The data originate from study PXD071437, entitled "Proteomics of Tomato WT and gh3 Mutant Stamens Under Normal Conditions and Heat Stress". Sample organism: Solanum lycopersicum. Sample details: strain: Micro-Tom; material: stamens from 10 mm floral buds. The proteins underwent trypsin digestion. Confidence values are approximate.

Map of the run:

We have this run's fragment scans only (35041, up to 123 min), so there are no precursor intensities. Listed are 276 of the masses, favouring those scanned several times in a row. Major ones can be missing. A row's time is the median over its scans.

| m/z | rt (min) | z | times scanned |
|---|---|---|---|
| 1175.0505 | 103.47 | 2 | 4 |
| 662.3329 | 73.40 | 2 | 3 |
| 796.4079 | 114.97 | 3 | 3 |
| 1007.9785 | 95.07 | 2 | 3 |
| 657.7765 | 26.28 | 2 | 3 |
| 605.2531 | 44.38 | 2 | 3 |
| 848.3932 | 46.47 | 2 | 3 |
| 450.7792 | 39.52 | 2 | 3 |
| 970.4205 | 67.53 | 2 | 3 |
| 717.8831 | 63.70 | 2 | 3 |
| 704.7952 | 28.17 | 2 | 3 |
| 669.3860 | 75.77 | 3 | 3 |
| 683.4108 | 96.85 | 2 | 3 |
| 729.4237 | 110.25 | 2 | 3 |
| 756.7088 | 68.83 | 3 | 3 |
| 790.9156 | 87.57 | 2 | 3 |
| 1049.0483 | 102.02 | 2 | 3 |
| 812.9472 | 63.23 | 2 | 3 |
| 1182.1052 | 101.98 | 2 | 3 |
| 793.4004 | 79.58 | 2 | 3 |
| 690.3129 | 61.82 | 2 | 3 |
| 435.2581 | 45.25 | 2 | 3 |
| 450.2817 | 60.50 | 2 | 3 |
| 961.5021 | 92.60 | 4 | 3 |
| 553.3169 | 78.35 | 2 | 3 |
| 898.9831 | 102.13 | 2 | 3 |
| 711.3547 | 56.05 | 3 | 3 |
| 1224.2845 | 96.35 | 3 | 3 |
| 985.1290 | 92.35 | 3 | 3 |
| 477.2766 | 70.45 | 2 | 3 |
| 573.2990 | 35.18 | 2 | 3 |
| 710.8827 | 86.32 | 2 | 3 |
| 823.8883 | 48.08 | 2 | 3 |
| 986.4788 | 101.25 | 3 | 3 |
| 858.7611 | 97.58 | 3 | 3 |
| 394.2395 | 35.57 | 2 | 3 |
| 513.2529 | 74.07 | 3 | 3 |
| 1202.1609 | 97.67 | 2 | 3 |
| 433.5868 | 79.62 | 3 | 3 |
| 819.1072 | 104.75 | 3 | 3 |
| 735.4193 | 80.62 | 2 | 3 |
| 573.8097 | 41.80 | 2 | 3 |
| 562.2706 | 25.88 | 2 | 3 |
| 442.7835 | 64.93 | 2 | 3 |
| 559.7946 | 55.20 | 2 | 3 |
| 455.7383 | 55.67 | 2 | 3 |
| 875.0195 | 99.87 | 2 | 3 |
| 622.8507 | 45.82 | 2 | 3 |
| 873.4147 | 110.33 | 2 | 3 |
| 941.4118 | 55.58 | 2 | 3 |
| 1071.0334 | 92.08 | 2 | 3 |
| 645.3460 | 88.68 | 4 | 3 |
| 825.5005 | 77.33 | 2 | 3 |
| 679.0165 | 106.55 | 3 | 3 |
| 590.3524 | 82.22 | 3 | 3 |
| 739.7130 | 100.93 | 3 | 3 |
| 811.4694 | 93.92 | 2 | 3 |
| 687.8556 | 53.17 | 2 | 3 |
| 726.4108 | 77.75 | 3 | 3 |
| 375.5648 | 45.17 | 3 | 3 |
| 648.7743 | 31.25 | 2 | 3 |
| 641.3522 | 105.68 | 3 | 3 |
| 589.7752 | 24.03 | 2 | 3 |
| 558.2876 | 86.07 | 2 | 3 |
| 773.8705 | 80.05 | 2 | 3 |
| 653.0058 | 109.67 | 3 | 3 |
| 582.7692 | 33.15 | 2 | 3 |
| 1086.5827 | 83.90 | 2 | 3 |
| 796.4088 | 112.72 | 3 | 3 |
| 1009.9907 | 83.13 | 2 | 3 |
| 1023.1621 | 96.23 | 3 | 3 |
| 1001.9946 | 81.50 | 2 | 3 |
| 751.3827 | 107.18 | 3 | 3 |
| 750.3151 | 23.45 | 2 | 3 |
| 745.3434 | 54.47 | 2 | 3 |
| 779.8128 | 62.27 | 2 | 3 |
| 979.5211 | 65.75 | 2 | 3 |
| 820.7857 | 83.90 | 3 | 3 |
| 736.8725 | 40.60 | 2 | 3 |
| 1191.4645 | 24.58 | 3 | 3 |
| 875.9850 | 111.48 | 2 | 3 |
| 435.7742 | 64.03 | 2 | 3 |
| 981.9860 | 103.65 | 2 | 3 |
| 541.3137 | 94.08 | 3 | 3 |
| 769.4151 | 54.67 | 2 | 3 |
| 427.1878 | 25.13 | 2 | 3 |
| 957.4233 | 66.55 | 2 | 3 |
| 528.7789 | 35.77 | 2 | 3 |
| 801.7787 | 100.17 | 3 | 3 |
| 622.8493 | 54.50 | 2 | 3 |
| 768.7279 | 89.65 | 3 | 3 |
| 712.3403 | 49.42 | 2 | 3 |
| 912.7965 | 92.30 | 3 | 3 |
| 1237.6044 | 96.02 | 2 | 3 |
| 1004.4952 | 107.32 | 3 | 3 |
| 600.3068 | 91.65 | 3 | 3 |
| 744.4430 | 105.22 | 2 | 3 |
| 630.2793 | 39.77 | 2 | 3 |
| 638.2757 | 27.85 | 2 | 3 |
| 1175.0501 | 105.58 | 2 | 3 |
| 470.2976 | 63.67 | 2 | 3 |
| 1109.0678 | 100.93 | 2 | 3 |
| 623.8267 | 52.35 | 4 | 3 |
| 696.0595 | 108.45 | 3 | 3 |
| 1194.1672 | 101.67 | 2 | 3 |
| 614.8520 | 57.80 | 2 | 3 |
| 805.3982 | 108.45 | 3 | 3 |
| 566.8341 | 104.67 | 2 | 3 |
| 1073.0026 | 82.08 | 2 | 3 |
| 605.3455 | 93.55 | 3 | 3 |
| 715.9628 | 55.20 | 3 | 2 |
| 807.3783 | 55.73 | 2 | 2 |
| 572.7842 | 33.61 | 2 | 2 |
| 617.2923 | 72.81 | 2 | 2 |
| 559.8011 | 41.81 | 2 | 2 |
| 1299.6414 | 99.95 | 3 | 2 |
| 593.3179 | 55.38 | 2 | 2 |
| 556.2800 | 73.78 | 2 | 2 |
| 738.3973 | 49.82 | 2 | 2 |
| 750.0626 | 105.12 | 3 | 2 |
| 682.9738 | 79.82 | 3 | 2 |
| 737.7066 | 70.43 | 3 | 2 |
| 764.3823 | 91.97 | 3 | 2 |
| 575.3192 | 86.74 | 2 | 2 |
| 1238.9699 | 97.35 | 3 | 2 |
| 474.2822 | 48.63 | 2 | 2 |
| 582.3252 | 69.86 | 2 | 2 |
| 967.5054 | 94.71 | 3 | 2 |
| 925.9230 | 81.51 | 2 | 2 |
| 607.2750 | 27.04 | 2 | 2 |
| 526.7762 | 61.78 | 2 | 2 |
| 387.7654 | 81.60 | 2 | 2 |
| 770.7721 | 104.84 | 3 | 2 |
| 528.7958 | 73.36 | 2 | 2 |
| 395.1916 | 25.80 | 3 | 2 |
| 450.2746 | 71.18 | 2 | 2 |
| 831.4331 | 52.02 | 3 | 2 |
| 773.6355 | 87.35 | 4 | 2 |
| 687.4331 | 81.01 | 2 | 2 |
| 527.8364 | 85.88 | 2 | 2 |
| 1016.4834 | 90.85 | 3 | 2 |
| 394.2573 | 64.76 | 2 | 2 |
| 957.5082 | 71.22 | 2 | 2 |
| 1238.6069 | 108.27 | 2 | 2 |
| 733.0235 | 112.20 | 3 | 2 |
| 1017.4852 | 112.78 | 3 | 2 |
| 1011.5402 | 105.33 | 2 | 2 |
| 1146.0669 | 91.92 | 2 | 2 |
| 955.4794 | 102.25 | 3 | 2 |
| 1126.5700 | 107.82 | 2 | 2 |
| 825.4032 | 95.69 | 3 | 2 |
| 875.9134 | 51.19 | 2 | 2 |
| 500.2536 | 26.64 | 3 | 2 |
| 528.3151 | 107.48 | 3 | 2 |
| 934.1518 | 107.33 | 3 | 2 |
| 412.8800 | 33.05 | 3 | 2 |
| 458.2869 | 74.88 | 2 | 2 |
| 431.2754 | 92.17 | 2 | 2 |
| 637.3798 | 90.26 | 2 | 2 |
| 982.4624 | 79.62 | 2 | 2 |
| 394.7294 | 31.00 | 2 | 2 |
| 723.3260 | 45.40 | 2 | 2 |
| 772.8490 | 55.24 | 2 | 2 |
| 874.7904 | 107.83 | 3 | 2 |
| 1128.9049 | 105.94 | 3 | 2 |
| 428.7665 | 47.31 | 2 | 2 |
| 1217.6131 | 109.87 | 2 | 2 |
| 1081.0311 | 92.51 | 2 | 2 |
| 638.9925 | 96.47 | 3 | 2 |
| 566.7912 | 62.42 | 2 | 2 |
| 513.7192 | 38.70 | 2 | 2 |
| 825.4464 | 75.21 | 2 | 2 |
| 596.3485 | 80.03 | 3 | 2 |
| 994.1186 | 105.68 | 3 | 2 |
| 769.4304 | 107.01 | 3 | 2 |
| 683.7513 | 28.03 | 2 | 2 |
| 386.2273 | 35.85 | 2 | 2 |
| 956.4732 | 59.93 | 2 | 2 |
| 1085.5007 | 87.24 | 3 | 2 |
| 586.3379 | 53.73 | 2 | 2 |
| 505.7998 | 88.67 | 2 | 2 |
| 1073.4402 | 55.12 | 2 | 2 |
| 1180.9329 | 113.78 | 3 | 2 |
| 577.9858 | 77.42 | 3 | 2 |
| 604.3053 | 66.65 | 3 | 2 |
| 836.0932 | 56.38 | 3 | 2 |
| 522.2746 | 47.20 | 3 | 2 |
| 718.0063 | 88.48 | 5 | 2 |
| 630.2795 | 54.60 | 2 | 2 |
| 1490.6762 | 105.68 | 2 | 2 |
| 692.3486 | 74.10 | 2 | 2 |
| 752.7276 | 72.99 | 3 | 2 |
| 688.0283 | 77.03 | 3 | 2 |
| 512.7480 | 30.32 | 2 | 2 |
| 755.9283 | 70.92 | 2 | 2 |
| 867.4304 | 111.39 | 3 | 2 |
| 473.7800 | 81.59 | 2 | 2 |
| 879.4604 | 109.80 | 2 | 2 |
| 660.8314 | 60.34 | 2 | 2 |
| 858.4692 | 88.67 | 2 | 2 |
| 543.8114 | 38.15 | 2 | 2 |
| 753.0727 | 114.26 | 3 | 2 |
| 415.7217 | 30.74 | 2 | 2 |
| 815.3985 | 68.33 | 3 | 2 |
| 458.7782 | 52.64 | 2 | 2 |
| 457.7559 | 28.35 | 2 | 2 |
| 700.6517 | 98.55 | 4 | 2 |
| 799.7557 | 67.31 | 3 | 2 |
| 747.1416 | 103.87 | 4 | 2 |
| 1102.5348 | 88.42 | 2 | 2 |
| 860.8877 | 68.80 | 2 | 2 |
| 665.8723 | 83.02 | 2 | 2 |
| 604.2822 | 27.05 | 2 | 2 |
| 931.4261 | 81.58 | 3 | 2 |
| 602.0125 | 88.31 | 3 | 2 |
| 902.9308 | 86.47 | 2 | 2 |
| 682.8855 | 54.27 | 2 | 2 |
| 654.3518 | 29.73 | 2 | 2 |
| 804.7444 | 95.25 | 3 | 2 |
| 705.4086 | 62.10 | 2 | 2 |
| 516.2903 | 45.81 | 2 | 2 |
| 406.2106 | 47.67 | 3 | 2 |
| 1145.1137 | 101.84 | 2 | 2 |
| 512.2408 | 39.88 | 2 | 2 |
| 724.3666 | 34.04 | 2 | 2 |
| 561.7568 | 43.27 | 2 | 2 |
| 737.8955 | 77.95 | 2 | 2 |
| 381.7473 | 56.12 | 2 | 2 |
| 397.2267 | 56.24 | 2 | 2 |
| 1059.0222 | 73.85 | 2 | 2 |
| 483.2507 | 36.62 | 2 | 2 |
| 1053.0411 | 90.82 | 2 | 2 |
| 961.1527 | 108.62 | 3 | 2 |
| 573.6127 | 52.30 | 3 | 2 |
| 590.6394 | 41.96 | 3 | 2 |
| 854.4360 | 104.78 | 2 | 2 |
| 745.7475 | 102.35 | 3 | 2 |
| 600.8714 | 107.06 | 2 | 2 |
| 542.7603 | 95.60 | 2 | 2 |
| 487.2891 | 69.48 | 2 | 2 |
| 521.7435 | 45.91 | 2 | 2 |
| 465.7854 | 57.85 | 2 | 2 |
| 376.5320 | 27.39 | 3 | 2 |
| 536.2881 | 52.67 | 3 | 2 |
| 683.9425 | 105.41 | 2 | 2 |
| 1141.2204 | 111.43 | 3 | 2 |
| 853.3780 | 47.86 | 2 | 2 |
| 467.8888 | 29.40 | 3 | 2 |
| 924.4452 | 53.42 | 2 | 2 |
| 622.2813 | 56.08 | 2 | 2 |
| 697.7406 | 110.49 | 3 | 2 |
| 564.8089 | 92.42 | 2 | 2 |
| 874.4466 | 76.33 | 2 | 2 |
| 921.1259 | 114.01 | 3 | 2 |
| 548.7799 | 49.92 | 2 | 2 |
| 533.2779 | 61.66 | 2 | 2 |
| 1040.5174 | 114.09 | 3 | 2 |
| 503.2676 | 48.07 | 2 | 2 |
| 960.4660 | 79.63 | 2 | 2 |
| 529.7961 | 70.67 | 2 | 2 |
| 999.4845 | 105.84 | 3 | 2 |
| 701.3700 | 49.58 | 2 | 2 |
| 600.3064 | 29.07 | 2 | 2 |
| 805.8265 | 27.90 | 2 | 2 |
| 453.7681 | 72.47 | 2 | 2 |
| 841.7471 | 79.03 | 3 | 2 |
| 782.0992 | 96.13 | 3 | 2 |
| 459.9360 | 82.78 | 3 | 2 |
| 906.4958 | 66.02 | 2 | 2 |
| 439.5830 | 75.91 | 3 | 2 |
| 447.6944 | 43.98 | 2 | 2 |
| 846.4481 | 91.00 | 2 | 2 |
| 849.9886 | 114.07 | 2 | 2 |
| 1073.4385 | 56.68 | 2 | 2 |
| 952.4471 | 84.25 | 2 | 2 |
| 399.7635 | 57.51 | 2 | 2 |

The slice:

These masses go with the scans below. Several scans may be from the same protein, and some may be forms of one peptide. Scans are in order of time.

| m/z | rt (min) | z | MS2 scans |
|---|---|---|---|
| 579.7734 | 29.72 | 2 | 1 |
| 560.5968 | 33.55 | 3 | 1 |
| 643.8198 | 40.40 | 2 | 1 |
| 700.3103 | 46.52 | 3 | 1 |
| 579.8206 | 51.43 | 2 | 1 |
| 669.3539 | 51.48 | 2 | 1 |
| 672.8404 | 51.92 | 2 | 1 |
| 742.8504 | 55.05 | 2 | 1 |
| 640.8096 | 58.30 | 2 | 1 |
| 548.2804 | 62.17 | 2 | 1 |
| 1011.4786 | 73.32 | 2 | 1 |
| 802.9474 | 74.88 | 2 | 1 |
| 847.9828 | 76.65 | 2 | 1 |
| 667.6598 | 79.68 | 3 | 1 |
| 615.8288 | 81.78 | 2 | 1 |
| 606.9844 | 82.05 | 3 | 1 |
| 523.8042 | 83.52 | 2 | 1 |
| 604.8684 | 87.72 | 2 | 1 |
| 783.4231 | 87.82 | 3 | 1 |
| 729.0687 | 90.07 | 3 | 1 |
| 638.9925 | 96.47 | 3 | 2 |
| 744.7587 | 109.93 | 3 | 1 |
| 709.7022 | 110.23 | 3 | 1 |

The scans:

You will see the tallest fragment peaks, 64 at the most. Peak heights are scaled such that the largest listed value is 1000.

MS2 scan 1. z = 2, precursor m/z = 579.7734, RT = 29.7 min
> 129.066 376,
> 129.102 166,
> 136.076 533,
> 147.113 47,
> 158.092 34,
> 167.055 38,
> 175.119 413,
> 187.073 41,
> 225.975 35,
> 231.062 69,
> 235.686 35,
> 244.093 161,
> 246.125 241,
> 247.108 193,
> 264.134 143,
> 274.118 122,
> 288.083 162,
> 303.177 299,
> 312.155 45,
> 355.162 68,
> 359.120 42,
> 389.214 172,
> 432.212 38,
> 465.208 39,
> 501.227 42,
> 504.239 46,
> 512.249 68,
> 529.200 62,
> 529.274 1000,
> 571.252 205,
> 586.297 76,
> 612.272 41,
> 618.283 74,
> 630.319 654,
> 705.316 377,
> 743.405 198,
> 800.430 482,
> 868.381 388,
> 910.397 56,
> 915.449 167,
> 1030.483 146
Annotated peaks: {"175.119": "y1 +R", "303.177": "y2 +Q", "529.274": "y4 +PE", "630.319": "y5 +T", "743.405": "y6 +L", "800.430": "y7 +G", "915.449": "y8 +D", "1030.483": "y9 +D", "129.066": "b2 +GA", "244.093": "b3 +D", "359.120": "b4 +D", "158.092": "y1-NH3", "512.249": "y4-NH3", "187.073": "int AD", "231.062": "int DD", "288.083": "int DDG", "355.162": "int PEQ"}
Sequence: GADDGLTPEQR
Confidence: 99%
Protein: Small EDRK-rich factor-like N-terminal domain-containing protein (A0A3Q7I8B8)
Probable second peptide in the scan: QYYSNDVDR (2+, m/z 580.25): y3 389.214, y4 504.239, y5 618.283, y6 705.316, y7 868.381

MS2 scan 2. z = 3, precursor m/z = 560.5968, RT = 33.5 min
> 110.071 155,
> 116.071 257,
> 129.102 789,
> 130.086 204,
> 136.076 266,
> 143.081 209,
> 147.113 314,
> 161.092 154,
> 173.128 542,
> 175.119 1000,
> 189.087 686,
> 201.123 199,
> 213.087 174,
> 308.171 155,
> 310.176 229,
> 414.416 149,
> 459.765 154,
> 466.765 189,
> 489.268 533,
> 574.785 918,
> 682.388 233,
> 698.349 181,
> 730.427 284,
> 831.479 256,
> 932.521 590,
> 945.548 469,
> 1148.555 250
Annotated peaks: {"147.113": "y1 +K", "489.268": "y5", "1148.555": "y11", "574.785": "y11++", "201.123": "b2 +VT", "129.102": "y1-H2O", "130.086": "y1-NH3", "173.128": "a2"}
Sequence: VTSEDPDDGFKPTSGK
Confidence: 90%
Protein: Uncharacterized protein (LOC101250973, A0A3Q7JBD6)

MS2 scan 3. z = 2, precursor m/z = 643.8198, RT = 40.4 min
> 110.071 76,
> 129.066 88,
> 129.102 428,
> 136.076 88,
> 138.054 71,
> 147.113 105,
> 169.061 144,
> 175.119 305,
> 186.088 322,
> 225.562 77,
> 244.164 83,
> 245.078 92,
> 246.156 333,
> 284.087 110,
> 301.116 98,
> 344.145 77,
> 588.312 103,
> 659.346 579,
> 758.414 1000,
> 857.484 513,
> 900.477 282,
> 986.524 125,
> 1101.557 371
Annotated peaks: {"175.119": "y1 +R", "246.156": "y2 +A", "588.312": "y5 +NVE", "659.346": "y6 +A", "758.414": "y7 +V", "857.484": "y8 +V", "986.524": "y9 +E", "1101.557": "y10 +D", "186.088": "b2 +GQ", "301.116": "b3 +D", "169.061": "b2-NH3", "284.087": "b3-NH3", "245.078": "int DE", "344.145": "int DEV"}
Sequence: GQDEVVANVEAR
Confidence: 99%
Protein: procollagen-proline 4-dioxygenase (LOC101262682, A0A3Q7F049)

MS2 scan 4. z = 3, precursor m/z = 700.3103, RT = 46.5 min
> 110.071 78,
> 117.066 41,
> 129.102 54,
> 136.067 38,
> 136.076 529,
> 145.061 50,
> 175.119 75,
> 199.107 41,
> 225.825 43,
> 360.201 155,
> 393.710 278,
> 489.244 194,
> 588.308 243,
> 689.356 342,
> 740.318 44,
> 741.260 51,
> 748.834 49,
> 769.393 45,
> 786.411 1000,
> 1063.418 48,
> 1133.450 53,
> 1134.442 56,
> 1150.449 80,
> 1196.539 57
Annotated peaks: {"175.119": "y1 +R", "360.201": "y3 +GQ", "489.244": "y4 +E", "588.308": "y5 +V", "689.356": "y6 +T", "786.411": "y7 +P", "393.710": "y7++", "1196.539": "y10 +C(cam)SY", "748.834": "y12++ +HY", "145.061": "b2 +GS", "740.318": "b7", "1063.418": "b9 +YC(cam)", "1150.449": "b10 +S", "117.066": "a2", "199.107": "int PT", "110.071": "imm H", "136.076": "imm Y"}
Sequence: GSEESIHYC(cam)SYPTVEGQR
Confidence: 99%
Protein: isoleucine--tRNA ligase (LOC101253854, A0A3Q7IS42)

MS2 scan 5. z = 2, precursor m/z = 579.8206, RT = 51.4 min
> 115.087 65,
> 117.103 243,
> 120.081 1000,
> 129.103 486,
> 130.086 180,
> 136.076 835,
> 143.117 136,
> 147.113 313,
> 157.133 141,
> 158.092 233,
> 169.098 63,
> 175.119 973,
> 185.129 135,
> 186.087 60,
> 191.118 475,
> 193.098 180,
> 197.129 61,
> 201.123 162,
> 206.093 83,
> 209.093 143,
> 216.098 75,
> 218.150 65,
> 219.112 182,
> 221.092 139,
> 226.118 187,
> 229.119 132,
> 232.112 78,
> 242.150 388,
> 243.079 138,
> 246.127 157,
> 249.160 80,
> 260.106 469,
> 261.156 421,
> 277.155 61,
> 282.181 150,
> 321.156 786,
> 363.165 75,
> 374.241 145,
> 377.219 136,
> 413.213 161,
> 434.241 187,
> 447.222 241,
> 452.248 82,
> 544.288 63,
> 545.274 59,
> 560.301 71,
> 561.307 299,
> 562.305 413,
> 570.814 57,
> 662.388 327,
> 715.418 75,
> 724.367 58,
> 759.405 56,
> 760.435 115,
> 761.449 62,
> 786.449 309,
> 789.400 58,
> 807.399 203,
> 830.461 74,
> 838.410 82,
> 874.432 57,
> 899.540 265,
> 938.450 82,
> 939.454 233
Annotated peaks: {"147.113": "y1 +K", "261.156": "y2 +N", "374.241": "y3 +I", "715.418": "y6 +NNI", "786.449": "y7 +A", "899.540": "y8 +I", "260.106": "b2 +VC(cam)", "129.103": "y1-H2O", "130.086": "y1-NH3", "232.112": "a2", "570.814": "p-H2O++"}
Sequence: VC(cam)IANNIINK
Confidence: 99%
Protein: isoleucine--tRNA ligase (LOC101253854, A0A3Q7IS42)

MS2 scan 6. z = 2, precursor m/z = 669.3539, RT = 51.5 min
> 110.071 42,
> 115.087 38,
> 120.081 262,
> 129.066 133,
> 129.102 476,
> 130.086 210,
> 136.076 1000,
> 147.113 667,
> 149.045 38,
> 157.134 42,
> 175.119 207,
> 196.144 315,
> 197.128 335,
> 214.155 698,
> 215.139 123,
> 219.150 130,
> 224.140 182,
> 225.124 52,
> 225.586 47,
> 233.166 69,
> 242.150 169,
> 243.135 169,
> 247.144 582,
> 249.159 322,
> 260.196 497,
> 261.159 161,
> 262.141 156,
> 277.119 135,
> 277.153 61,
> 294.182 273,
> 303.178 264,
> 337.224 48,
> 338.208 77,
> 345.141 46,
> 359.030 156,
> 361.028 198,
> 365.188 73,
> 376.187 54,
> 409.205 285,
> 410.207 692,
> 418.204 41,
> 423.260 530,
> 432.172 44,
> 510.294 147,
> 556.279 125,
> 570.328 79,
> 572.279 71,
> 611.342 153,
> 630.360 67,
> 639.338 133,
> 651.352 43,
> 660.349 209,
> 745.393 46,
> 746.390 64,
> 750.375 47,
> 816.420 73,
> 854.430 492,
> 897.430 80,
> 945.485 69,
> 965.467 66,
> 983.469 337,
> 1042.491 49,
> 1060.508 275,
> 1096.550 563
Annotated peaks: {"147.113": "y1 +K", "260.196": "y2 +I", "423.260": "y3 +Y", "510.294": "y4 +S", "639.338": "y5 +E", "854.430": "y7 +SQ", "983.469": "y8 +E", "1096.550": "y9 +L", "242.150": "b2 +QI", "129.102": "y1-H2O", "130.086": "y1-NH3", "750.375": "y6-NH3", "965.467": "y8-H2O", "224.140": "b2-H2O", "225.124": "b2-NH3", "337.224": "b3-H2O", "338.208": "b3-NH3", "897.430": "b8-H2O", "1060.508": "b9-H2O", "214.155": "a2", "660.349": "p-H2O++", "215.139": "int LE-CO", "243.135": "int LE", "249.159": "int YI-CO", "277.153": "int YI", "345.141": "int ESQ", "432.172": "int SQES", "136.076": "imm Y"}
Sequence: QILESQESYIK
Confidence: 99%
Protein: isoleucine--tRNA ligase (LOC101253854, A0A3Q7IS42)

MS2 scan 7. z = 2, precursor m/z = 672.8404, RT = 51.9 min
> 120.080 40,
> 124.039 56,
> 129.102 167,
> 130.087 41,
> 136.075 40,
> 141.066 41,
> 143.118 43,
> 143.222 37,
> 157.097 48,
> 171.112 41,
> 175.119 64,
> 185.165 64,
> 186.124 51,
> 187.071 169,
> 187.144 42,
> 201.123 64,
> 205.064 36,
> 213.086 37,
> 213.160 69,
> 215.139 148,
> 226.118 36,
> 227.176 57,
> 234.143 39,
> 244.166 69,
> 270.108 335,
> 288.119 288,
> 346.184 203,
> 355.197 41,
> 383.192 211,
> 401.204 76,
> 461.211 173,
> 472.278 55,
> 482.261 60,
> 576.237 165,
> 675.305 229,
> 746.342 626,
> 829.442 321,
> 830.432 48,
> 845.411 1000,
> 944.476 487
Annotated peaks: {"175.119": "y1 +R", "346.184": "y3 +NG", "461.211": "y4 +D", "576.237": "y5 +D", "675.305": "y6 +V", "746.342": "y7 +A", "845.411": "y8 +V", "944.476": "y9 +V", "187.071": "b2 +GE", "288.119": "b3 +T", "401.204": "b4 +L", "270.108": "b3-H2O", "383.192": "b4-H2O", "482.261": "b5-H2O", "143.118": "int VA-CO", "171.112": "int VA", "185.165": "int LV-CO", "187.144": "int TL-CO", "213.160": "int LV", "215.139": "int TL"}
Sequence: GETLVVAVDDNGR
Confidence: 99%
Protein: isoleucine--tRNA ligase (LOC101253854, A0A3Q7IS42)

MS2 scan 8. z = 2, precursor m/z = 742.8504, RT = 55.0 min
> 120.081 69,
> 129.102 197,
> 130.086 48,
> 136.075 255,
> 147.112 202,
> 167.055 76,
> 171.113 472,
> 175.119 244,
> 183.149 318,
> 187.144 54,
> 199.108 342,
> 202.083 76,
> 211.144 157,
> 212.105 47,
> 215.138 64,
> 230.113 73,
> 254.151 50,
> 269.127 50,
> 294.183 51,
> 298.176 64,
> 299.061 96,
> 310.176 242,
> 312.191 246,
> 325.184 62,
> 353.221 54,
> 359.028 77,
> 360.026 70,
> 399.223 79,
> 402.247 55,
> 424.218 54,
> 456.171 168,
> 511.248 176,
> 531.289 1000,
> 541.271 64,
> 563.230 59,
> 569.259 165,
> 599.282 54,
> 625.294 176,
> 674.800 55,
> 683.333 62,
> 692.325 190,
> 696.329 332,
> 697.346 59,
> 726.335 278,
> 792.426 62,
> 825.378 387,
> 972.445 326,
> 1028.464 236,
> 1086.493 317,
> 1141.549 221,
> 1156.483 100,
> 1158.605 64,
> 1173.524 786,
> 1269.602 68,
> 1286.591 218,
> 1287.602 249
Annotated peaks: {"147.112": "y1 +K", "310.176": "y2 +Y", "424.218": "y3 +N", "511.248": "y4 +S", "625.294": "y5 +N", "696.329": "y6 +A", "825.378": "y7 +E", "972.445": "y8 +F", "1086.493": "y9 +N", "1173.524": "y10 +S", "1286.591": "y11 +L", "692.325": "y12++ +P", "199.108": "b2 +TP", "312.191": "b3 +L", "399.223": "b4 +S", "129.102": "y1-H2O", "130.086": "y1-NH3", "1156.483": "y10-NH3", "683.333": "y12-H2O++", "294.183": "b3-H2O", "171.113": "a2", "183.149": "int PL-CO", "202.083": "int SN", "211.144": "int PL", "298.176": "int PLS", "120.081": "imm F", "136.075": "imm Y", "1287.602": "y11 isotope"}
Sequence: TPLSNFEANSNYK
Confidence: 90%
Protein: isoleucine--tRNA ligase (LOC101253854, A0A3Q7IS42)

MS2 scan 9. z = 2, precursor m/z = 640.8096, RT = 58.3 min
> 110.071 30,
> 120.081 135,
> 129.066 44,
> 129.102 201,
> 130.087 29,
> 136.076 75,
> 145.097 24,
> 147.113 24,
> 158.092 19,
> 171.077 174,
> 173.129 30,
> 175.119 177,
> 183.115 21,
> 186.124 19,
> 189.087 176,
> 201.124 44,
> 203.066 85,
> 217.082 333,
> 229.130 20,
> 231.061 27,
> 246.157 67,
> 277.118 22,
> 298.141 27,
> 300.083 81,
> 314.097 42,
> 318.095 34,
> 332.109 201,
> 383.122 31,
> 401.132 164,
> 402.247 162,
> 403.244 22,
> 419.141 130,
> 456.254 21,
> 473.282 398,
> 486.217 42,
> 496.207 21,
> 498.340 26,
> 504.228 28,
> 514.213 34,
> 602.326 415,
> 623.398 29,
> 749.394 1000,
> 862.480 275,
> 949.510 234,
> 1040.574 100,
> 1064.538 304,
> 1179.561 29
Annotated peaks: {"175.119": "y1 +R", "246.157": "y2 +A", "402.247": "y4 +GV", "473.282": "y5 +A", "602.326": "y6 +E", "749.394": "y7 +F", "862.480": "y8 +L", "949.510": "y9 +S", "1064.538": "y10 +D", "1179.561": "y11 +D", "217.082": "b2 +TD", "332.109": "b3 +D", "419.141": "b4 +S", "158.092": "y1-NH3", "229.130": "y2-NH3", "456.254": "y5-NH3", "314.097": "b3-H2O", "401.132": "b4-H2O", "514.213": "b5-H2O", "189.087": "a2", "129.066": "int AG", "173.129": "int SL-CO", "183.115": "int SL-H2O", "201.124": "int SL", "203.066": "int DS", "231.061": "int DD", "277.118": "int FE", "300.083": "int DDS-H2O", "318.095": "int DDS", "120.081": "imm F"}
Sequence: TDDSLFEAGVAR
Confidence: 99%
Protein: isoleucine--tRNA ligase (LOC101253854, A0A3Q7IS42)

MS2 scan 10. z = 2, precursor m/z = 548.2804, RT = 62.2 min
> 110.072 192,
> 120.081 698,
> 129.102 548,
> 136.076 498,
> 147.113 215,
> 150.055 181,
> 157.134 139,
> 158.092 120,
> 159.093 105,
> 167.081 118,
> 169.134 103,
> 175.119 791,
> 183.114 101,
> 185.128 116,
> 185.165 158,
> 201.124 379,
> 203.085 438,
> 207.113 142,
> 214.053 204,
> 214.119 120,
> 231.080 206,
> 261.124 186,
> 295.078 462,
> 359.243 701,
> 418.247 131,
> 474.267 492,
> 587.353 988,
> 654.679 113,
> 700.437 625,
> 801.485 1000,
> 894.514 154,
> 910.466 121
Annotated peaks: {"175.119": "y1 +R", "359.243": "y3 +LA", "474.267": "y4 +D", "587.353": "y5 +I", "700.437": "y6 +L", "801.485": "y7 +T", "295.078": "b2 +M(ox)M(ox)", "158.092": "y1-NH3", "231.080": "b2-CH4SO", "157.134": "int LA-CO", "185.128": "int LA"}
Sequence: M(ox)M(ox)TLIDLAR
Confidence: 99%
Protein: isoleucine--tRNA ligase (LOC101253854, A0A3Q7IS42)

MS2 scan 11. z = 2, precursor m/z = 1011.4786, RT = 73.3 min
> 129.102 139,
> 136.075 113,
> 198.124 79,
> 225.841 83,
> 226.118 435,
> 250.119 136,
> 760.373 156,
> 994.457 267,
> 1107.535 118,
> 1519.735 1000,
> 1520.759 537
Annotated peaks: {"994.457": "y9", "1107.535": "y10 +I", "1519.735": "y14", "760.373": "y14++", "250.119": "a2", "198.124": "int PQ-CO", "226.118": "int PQ", "136.075": "imm Y"}
Sequence: NYPQPSEVINDYGADALR
Confidence: 60%
Protein: isoleucine--tRNA ligase (LOC101253854, A0A3Q7IS42), if the peptide is right

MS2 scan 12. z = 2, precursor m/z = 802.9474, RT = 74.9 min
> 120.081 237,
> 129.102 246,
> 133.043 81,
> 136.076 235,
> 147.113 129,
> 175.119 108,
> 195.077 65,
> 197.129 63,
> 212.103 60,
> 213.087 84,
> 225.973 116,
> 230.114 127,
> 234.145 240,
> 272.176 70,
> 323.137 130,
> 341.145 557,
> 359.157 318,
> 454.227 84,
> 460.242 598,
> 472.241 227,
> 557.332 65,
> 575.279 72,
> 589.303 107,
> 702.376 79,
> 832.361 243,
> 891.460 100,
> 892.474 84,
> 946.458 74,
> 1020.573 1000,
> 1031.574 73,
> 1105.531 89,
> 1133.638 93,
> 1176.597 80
Annotated peaks: {"147.113": "y1 +K", "1020.573": "y9", "359.157": "b3 +ETQ", "472.241": "b4 +L", "129.102": "y1-H2O", "213.087": "b2-H2O", "341.145": "b3-H2O", "454.227": "b4-H2O", "197.129": "int PV", "212.103": "int TQ-H2O", "230.114": "int TQ", "589.303": "int PVYTQ", "136.076": "imm Y"}
Sequence: ETQLLPVYTQIATK
Confidence: 90%
Protein: Uncharacterized protein (LOC101250973, A0A3Q7JBD6)

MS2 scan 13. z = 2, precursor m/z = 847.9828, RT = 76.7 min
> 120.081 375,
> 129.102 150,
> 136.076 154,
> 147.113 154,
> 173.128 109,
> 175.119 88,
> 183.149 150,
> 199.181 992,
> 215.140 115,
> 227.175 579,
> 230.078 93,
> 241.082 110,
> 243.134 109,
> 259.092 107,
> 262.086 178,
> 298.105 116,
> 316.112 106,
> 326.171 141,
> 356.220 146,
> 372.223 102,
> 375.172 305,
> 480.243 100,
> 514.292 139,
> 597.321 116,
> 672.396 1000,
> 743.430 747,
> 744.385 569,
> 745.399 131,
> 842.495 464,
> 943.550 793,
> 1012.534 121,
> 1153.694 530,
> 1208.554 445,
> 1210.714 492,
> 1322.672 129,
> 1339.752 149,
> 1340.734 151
Annotated peaks: {"147.113": "y1 +K", "672.396": "y6", "743.430": "y7 +A", "842.495": "y8 +V", "943.550": "y9 +T", "1153.694": "y11 +PI", "1210.714": "y12 +G", "1339.752": "y13 +E", "227.175": "b2 +II", "356.220": "b3 +E", "129.102": "y1-H2O", "199.181": "a2", "215.140": "int IT", "241.082": "int EE-H2O", "243.134": "int IE", "259.092": "int EE", "326.171": "int PLD"}
Sequence: IIEEGPITVAPLDTVK
Confidence: 99%
Protein: Uncharacterized protein (LOC101250973, A0A3Q7JBD6)

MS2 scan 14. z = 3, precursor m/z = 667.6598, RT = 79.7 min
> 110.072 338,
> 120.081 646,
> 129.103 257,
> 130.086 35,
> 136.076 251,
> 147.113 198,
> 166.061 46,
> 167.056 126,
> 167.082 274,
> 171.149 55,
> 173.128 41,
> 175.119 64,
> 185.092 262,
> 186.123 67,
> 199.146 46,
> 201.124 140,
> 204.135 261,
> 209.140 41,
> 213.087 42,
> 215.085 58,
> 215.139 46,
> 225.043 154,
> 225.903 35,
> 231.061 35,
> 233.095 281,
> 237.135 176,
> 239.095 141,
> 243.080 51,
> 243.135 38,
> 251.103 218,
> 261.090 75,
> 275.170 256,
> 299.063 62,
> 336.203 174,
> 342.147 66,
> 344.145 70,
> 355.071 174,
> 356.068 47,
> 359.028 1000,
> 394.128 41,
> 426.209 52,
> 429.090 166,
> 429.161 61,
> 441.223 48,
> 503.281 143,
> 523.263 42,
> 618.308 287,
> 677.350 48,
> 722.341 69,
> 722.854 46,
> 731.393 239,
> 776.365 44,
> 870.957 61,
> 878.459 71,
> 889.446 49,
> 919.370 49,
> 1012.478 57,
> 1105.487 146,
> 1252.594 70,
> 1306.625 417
Annotated peaks: {"147.113": "y1 +K", "204.135": "y2 +G", "275.170": "y3 +A", "503.281": "y5 +DI", "618.308": "y6 +D", "731.393": "y7 +L", "878.459": "y8 +F", "1306.625": "y12", "722.341": "y13++ +H", "261.090": "b2 +EM", "129.103": "y1-H2O", "130.086": "y1-NH3", "186.123": "y2-H2O", "243.080": "b2-H2O", "342.147": "b3-H2O", "677.350": "b6-H2O", "1105.487": "b10-H2O", "233.095": "a2", "171.149": "int VV-CO", "185.092": "int PD-CO", "199.146": "int VV", "209.140": "int VH-CO", "213.087": "int PD", "231.061": "int DD", "237.135": "int VH", "336.203": "int VVH", "344.145": "int LDD", "429.161": "int PDSE", "110.072": "imm H", "120.081": "imm F"}
Sequence: EMVVVHPDSEFLDDIAGK
Confidence: 99%
Protein: isoleucine--tRNA ligase (LOC101253854, A0A3Q7IS42)

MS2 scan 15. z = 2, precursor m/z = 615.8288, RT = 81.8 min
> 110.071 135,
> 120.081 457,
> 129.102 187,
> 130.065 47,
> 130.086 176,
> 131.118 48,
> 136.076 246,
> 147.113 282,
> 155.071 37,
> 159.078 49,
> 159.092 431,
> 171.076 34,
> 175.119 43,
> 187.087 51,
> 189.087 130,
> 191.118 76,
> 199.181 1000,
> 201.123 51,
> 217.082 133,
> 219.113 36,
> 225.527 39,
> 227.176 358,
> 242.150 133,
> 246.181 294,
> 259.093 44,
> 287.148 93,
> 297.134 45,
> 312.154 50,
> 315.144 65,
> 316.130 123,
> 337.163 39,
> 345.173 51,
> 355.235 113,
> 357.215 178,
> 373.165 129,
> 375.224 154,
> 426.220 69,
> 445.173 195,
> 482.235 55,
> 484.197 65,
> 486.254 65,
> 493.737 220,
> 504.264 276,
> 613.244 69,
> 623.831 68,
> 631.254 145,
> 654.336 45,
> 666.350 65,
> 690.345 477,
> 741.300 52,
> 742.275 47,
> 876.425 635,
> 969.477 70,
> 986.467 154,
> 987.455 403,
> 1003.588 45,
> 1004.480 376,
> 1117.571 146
Annotated peaks: {"147.113": "y1 +K", "246.181": "y2 +V", "375.224": "y3 +E", "504.264": "y4 +E", "690.345": "y5 +W", "876.425": "y6 +W", "1004.480": "y7 +Q", "1117.571": "y8 +L", "227.176": "b2 +IL", "355.235": "b3 +Q", "129.102": "y1-H2O", "130.086": "y1-NH3", "357.215": "y3-H2O", "486.254": "y4-H2O", "337.163": "y5-NH3++", "986.467": "y7-H2O", "987.455": "y7-NH3", "493.737": "y7-H2O++", "199.181": "a2", "242.150": "int LQ", "259.093": "int EE", "287.148": "int QW-CO", "315.144": "int QW", "316.130": "int WE", "345.173": "int WW-CO", "373.165": "int WW", "445.173": "int WEE", "631.254": "int WWEE", "159.092": "imm W"}
Sequence: ILQWWEEVK
Confidence: 99%
Protein: isoleucine--tRNA ligase (LOC101253854, A0A3Q7IS42)

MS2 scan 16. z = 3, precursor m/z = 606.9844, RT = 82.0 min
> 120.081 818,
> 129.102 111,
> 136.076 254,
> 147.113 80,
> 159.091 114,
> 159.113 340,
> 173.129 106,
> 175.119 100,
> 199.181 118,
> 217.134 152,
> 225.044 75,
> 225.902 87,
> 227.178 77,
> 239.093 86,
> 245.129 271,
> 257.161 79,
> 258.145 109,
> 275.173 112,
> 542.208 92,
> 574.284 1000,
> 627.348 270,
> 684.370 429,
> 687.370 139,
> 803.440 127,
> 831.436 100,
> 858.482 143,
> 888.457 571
Annotated peaks: {"147.113": "y1 +K", "275.173": "y2 +Q", "574.284": "y5 +PSD", "687.370": "y6 +I", "627.348": "b5", "684.370": "b6 +G", "831.436": "b7 +F", "888.457": "b8 +G", "129.102": "y1-H2O", "257.161": "y2-H2O", "258.145": "y2-NH3", "803.440": "a7", "217.134": "int PF-CO", "245.129": "int PF", "120.081": "imm F"}
Sequence: RLEIDGFGPFIPSDQK
Confidence: 99%
Protein: isoleucine--tRNA ligase (LOC101253854, A0A3Q7IS42)

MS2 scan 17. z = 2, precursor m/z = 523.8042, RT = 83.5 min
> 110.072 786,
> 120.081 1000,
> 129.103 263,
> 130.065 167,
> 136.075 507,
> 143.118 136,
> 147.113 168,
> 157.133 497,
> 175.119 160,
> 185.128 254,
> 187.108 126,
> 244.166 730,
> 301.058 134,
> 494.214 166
Annotated peaks: {"147.113": "y1 +K", "244.166": "y2 +P", "185.128": "b2 +IA", "129.103": "y1-H2O", "157.133": "a2", "120.081": "imm F"}
Sequence: IAAWTFLPK
Confidence: 60%
Protein: procollagen-proline 4-dioxygenase (LOC101262682, A0A3Q7F049), if the peptide is right

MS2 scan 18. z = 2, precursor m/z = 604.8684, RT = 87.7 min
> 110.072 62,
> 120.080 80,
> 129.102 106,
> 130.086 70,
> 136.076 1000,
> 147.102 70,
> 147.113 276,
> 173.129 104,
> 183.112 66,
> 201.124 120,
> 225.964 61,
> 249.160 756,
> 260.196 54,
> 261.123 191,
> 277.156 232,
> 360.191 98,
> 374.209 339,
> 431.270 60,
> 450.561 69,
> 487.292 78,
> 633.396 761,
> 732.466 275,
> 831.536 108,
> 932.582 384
Annotated peaks: {"147.113": "y1 +K", "260.196": "y2 +L", "633.396": "y5 +PYL", "732.466": "y6 +V", "831.536": "y7 +V", "932.582": "y8 +T", "277.156": "b2 +LY", "129.102": "y1-H2O", "130.086": "y1-NH3", "360.191": "b3-H2O", "249.160": "a2", "173.129": "int TV-CO", "183.112": "int TV-H2O", "201.124": "int TV", "261.123": "int PY", "374.209": "int PYL", "487.292": "int PYLL", "136.076": "imm Y"}
Sequence: LYTVVPYLLK
Confidence: 99%
Protein: isoleucine--tRNA ligase (LOC101253854, A0A3Q7IS42)

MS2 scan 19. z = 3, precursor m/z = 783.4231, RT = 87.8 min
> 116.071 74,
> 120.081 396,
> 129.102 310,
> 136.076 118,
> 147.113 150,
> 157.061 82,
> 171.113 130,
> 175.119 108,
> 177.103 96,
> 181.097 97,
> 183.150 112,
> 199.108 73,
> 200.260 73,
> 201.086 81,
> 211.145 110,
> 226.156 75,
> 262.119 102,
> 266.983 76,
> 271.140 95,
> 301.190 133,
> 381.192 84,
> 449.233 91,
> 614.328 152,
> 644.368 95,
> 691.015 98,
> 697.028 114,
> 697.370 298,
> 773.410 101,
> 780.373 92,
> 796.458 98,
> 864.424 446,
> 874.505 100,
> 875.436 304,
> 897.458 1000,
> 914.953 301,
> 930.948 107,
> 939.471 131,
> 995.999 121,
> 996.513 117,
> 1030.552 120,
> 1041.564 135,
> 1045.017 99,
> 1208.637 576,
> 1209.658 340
Annotated peaks: {"147.113": "y1 +K", "614.328": "y6", "897.458": "y8 +PW", "449.233": "y8++", "1208.637": "y11 +PTL", "171.113": "b2 +IG", "1041.564": "b11", "129.102": "y1-H2O", "271.140": "int AQA"}
Sequence: IGSSLIAQAAEVPTLPWSGSHVK
Confidence: 90%
Protein: Uncharacterized protein (LOC101250973, A0A3Q7JBD6)

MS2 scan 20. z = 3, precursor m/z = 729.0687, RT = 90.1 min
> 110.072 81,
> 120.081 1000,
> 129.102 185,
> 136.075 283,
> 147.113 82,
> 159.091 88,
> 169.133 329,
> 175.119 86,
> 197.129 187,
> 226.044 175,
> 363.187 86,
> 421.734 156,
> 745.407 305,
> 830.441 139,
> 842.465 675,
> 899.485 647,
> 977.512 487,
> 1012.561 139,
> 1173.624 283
Annotated peaks: {"147.113": "y1 +K", "363.187": "y3 +SE", "745.407": "y7", "842.465": "y8 +P", "421.734": "y8++", "899.485": "y9 +G", "1012.561": "y10 +L", "830.441": "b8", "977.512": "b9 +F", "1173.624": "b11 +PV", "129.102": "y1-H2O", "169.133": "int PV-CO", "197.129": "int PV", "120.081": "imm F"}
Sequence: KAEPFLGSFPVLGPPTAISEK
Confidence: 90%
Protein: Uncharacterized protein (LOC101250973, A0A3Q7JBD6)

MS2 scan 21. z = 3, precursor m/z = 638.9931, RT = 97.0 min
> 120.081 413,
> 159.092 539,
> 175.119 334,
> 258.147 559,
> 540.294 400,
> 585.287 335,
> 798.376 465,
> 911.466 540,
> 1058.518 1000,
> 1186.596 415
Annotated peaks: {"175.119": "y1 +R", "540.294": "y4 +HVE", "798.376": "y6 +EE", "911.466": "y7 +L", "1058.518": "y8 +F", "1186.596": "y9 +Q", "258.147": "b3 +SGL", "585.287": "y9-NH3++", "120.081": "imm F", "159.092": "imm W"}
Sequence: SGLIATWQFLEEHVER
Confidence: 90%
Protein: Uncharacterized protein (LOC101250973, A0A3Q7JBD6)

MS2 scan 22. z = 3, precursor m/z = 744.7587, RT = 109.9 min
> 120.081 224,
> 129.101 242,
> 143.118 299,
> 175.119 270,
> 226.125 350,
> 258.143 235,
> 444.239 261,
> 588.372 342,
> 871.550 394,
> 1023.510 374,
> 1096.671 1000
Annotated peaks: {"588.372": "y5", "871.550": "y8 +GLL", "1096.671": "y10 +PQ", "1023.510": "b10", "129.101": "y1-H2O", "143.118": "a2", "258.143": "a3"}
Sequence: IGDSTLDLHALPQGLLSLLQK
Confidence: 60%
Protein: Uncharacterized protein (LOC101250973, A0A3Q7JBD6), if the peptide is right

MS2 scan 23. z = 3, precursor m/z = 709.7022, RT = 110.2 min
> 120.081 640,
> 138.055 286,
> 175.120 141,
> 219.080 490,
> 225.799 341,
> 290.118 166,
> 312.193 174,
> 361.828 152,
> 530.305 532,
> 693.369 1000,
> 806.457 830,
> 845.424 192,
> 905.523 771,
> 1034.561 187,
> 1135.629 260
Annotated peaks: {"175.120": "y1 +R", "530.305": "y4 +QNL", "693.369": "y5 +Y", "806.457": "y6 +L", "905.523": "y7 +V", "1034.561": "y8 +E", "219.080": "b2 +AM(ox)", "290.118": "b3 +A", "845.424": "b8", "312.193": "int PLT", "120.081": "imm F"}
Sequence: AM(ox)APLTPFFTEVLYQNLR
Confidence: 99%
Protein: isoleucine--tRNA ligase (LOC101253854, A0A3Q7IS42)

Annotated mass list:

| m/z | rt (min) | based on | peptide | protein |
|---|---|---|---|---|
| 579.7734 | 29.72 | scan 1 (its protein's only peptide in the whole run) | GADDGLTPEQR | Small EDRK-rich factor-like N-terminal domain-containing protein (A0A3Q7I8B8) (rests on one peptide) |
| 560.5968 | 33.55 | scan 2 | VTSEDPDDGFKPTSGK | Uncharacterized protein (A0A3Q7JBD6) |
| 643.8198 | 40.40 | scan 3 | GQDEVVANVEAR | procollagen-proline 4-dioxygenase (A0A3Q7F049) |
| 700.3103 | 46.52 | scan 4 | GSEESIHYC(cam)SYPTVEGQR | isoleucine--tRNA ligase (A0A3Q7IS42) |
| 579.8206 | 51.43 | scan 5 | VC(cam)IANNIINK | isoleucine--tRNA ligase (A0A3Q7IS42) |
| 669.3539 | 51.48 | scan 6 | QILESQESYIK | isoleucine--tRNA ligase (A0A3Q7IS42) |
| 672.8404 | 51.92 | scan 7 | GETLVVAVDDNGR | isoleucine--tRNA ligase (A0A3Q7IS42) |
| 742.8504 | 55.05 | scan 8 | TPLSNFEANSNYK | isoleucine--tRNA ligase (A0A3Q7IS42) |
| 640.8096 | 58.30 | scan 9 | TDDSLFEAGVAR | isoleucine--tRNA ligase (A0A3Q7IS42) |
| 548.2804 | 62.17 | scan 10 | M(ox)M(ox)TLIDLAR | isoleucine--tRNA ligase (A0A3Q7IS42) |
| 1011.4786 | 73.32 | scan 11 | NYPQPSEVINDYGADALR (uncertain) | isoleucine--tRNA ligase (A0A3Q7IS42), if the peptide is right |
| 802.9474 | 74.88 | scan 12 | ETQLLPVYTQIATK | Uncharacterized protein (A0A3Q7JBD6) |
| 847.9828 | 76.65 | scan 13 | IIEEGPITVAPLDTVK | Uncharacterized protein (A0A3Q7JBD6) |
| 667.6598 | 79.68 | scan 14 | EMVVVHPDSEFLDDIAGK | isoleucine--tRNA ligase (A0A3Q7IS42) |
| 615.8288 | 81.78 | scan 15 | ILQWWEEVK | isoleucine--tRNA ligase (A0A3Q7IS42) |
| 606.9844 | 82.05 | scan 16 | RLEIDGFGPFIPSDQK | isoleucine--tRNA ligase (A0A3Q7IS42) |
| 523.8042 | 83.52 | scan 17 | IAAWTFLPK (uncertain) | procollagen-proline 4-dioxygenase (A0A3Q7F049), if the peptide is right |
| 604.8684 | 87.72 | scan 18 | LYTVVPYLLK | isoleucine--tRNA ligase (A0A3Q7IS42) |
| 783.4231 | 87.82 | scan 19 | IGSSLIAQAAEVPTLPWSGSHVK | Uncharacterized protein (A0A3Q7JBD6) |
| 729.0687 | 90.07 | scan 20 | KAEPFLGSFPVLGPPTAISEK | Uncharacterized protein (A0A3Q7JBD6) |
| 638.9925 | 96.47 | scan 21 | SGLIATWQFLEEHVER | Uncharacterized protein (A0A3Q7JBD6) |
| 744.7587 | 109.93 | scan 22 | IGDSTLDLHALPQGLLSLLQK (uncertain) | Uncharacterized protein (A0A3Q7JBD6), if the peptide is right |
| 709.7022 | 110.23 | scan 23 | AM(ox)APLTPFFTEVLYQNLR | isoleucine--tRNA ligase (A0A3Q7IS42) |

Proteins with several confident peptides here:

- Scans 2, 12, 13, 19, 20 and 21: 6 peptides of Uncharacterized protein (LOC101250973, A0A3Q7JBD6). These scans cover residues 174-196, 312-327, 446-461, 764-784, 1106-1121 and 2102-2115 of its 2267 residues. Scan 22 may belong here too.
- Scans 4, 5, 6, 7, 8, 9, 10, 14, 15, 16, 18 and 23: 12 peptides of isoleucine--tRNA ligase (LOC101253854, A0A3Q7IS42). These scans cover residues 19-27, 188-200, 366-388, 702-717, 750-759, 802-819, 824-841, 852-860, 876-893, 1005-1016 and 1053-1063 of its 1182 residues. Scan 11 may belong here too.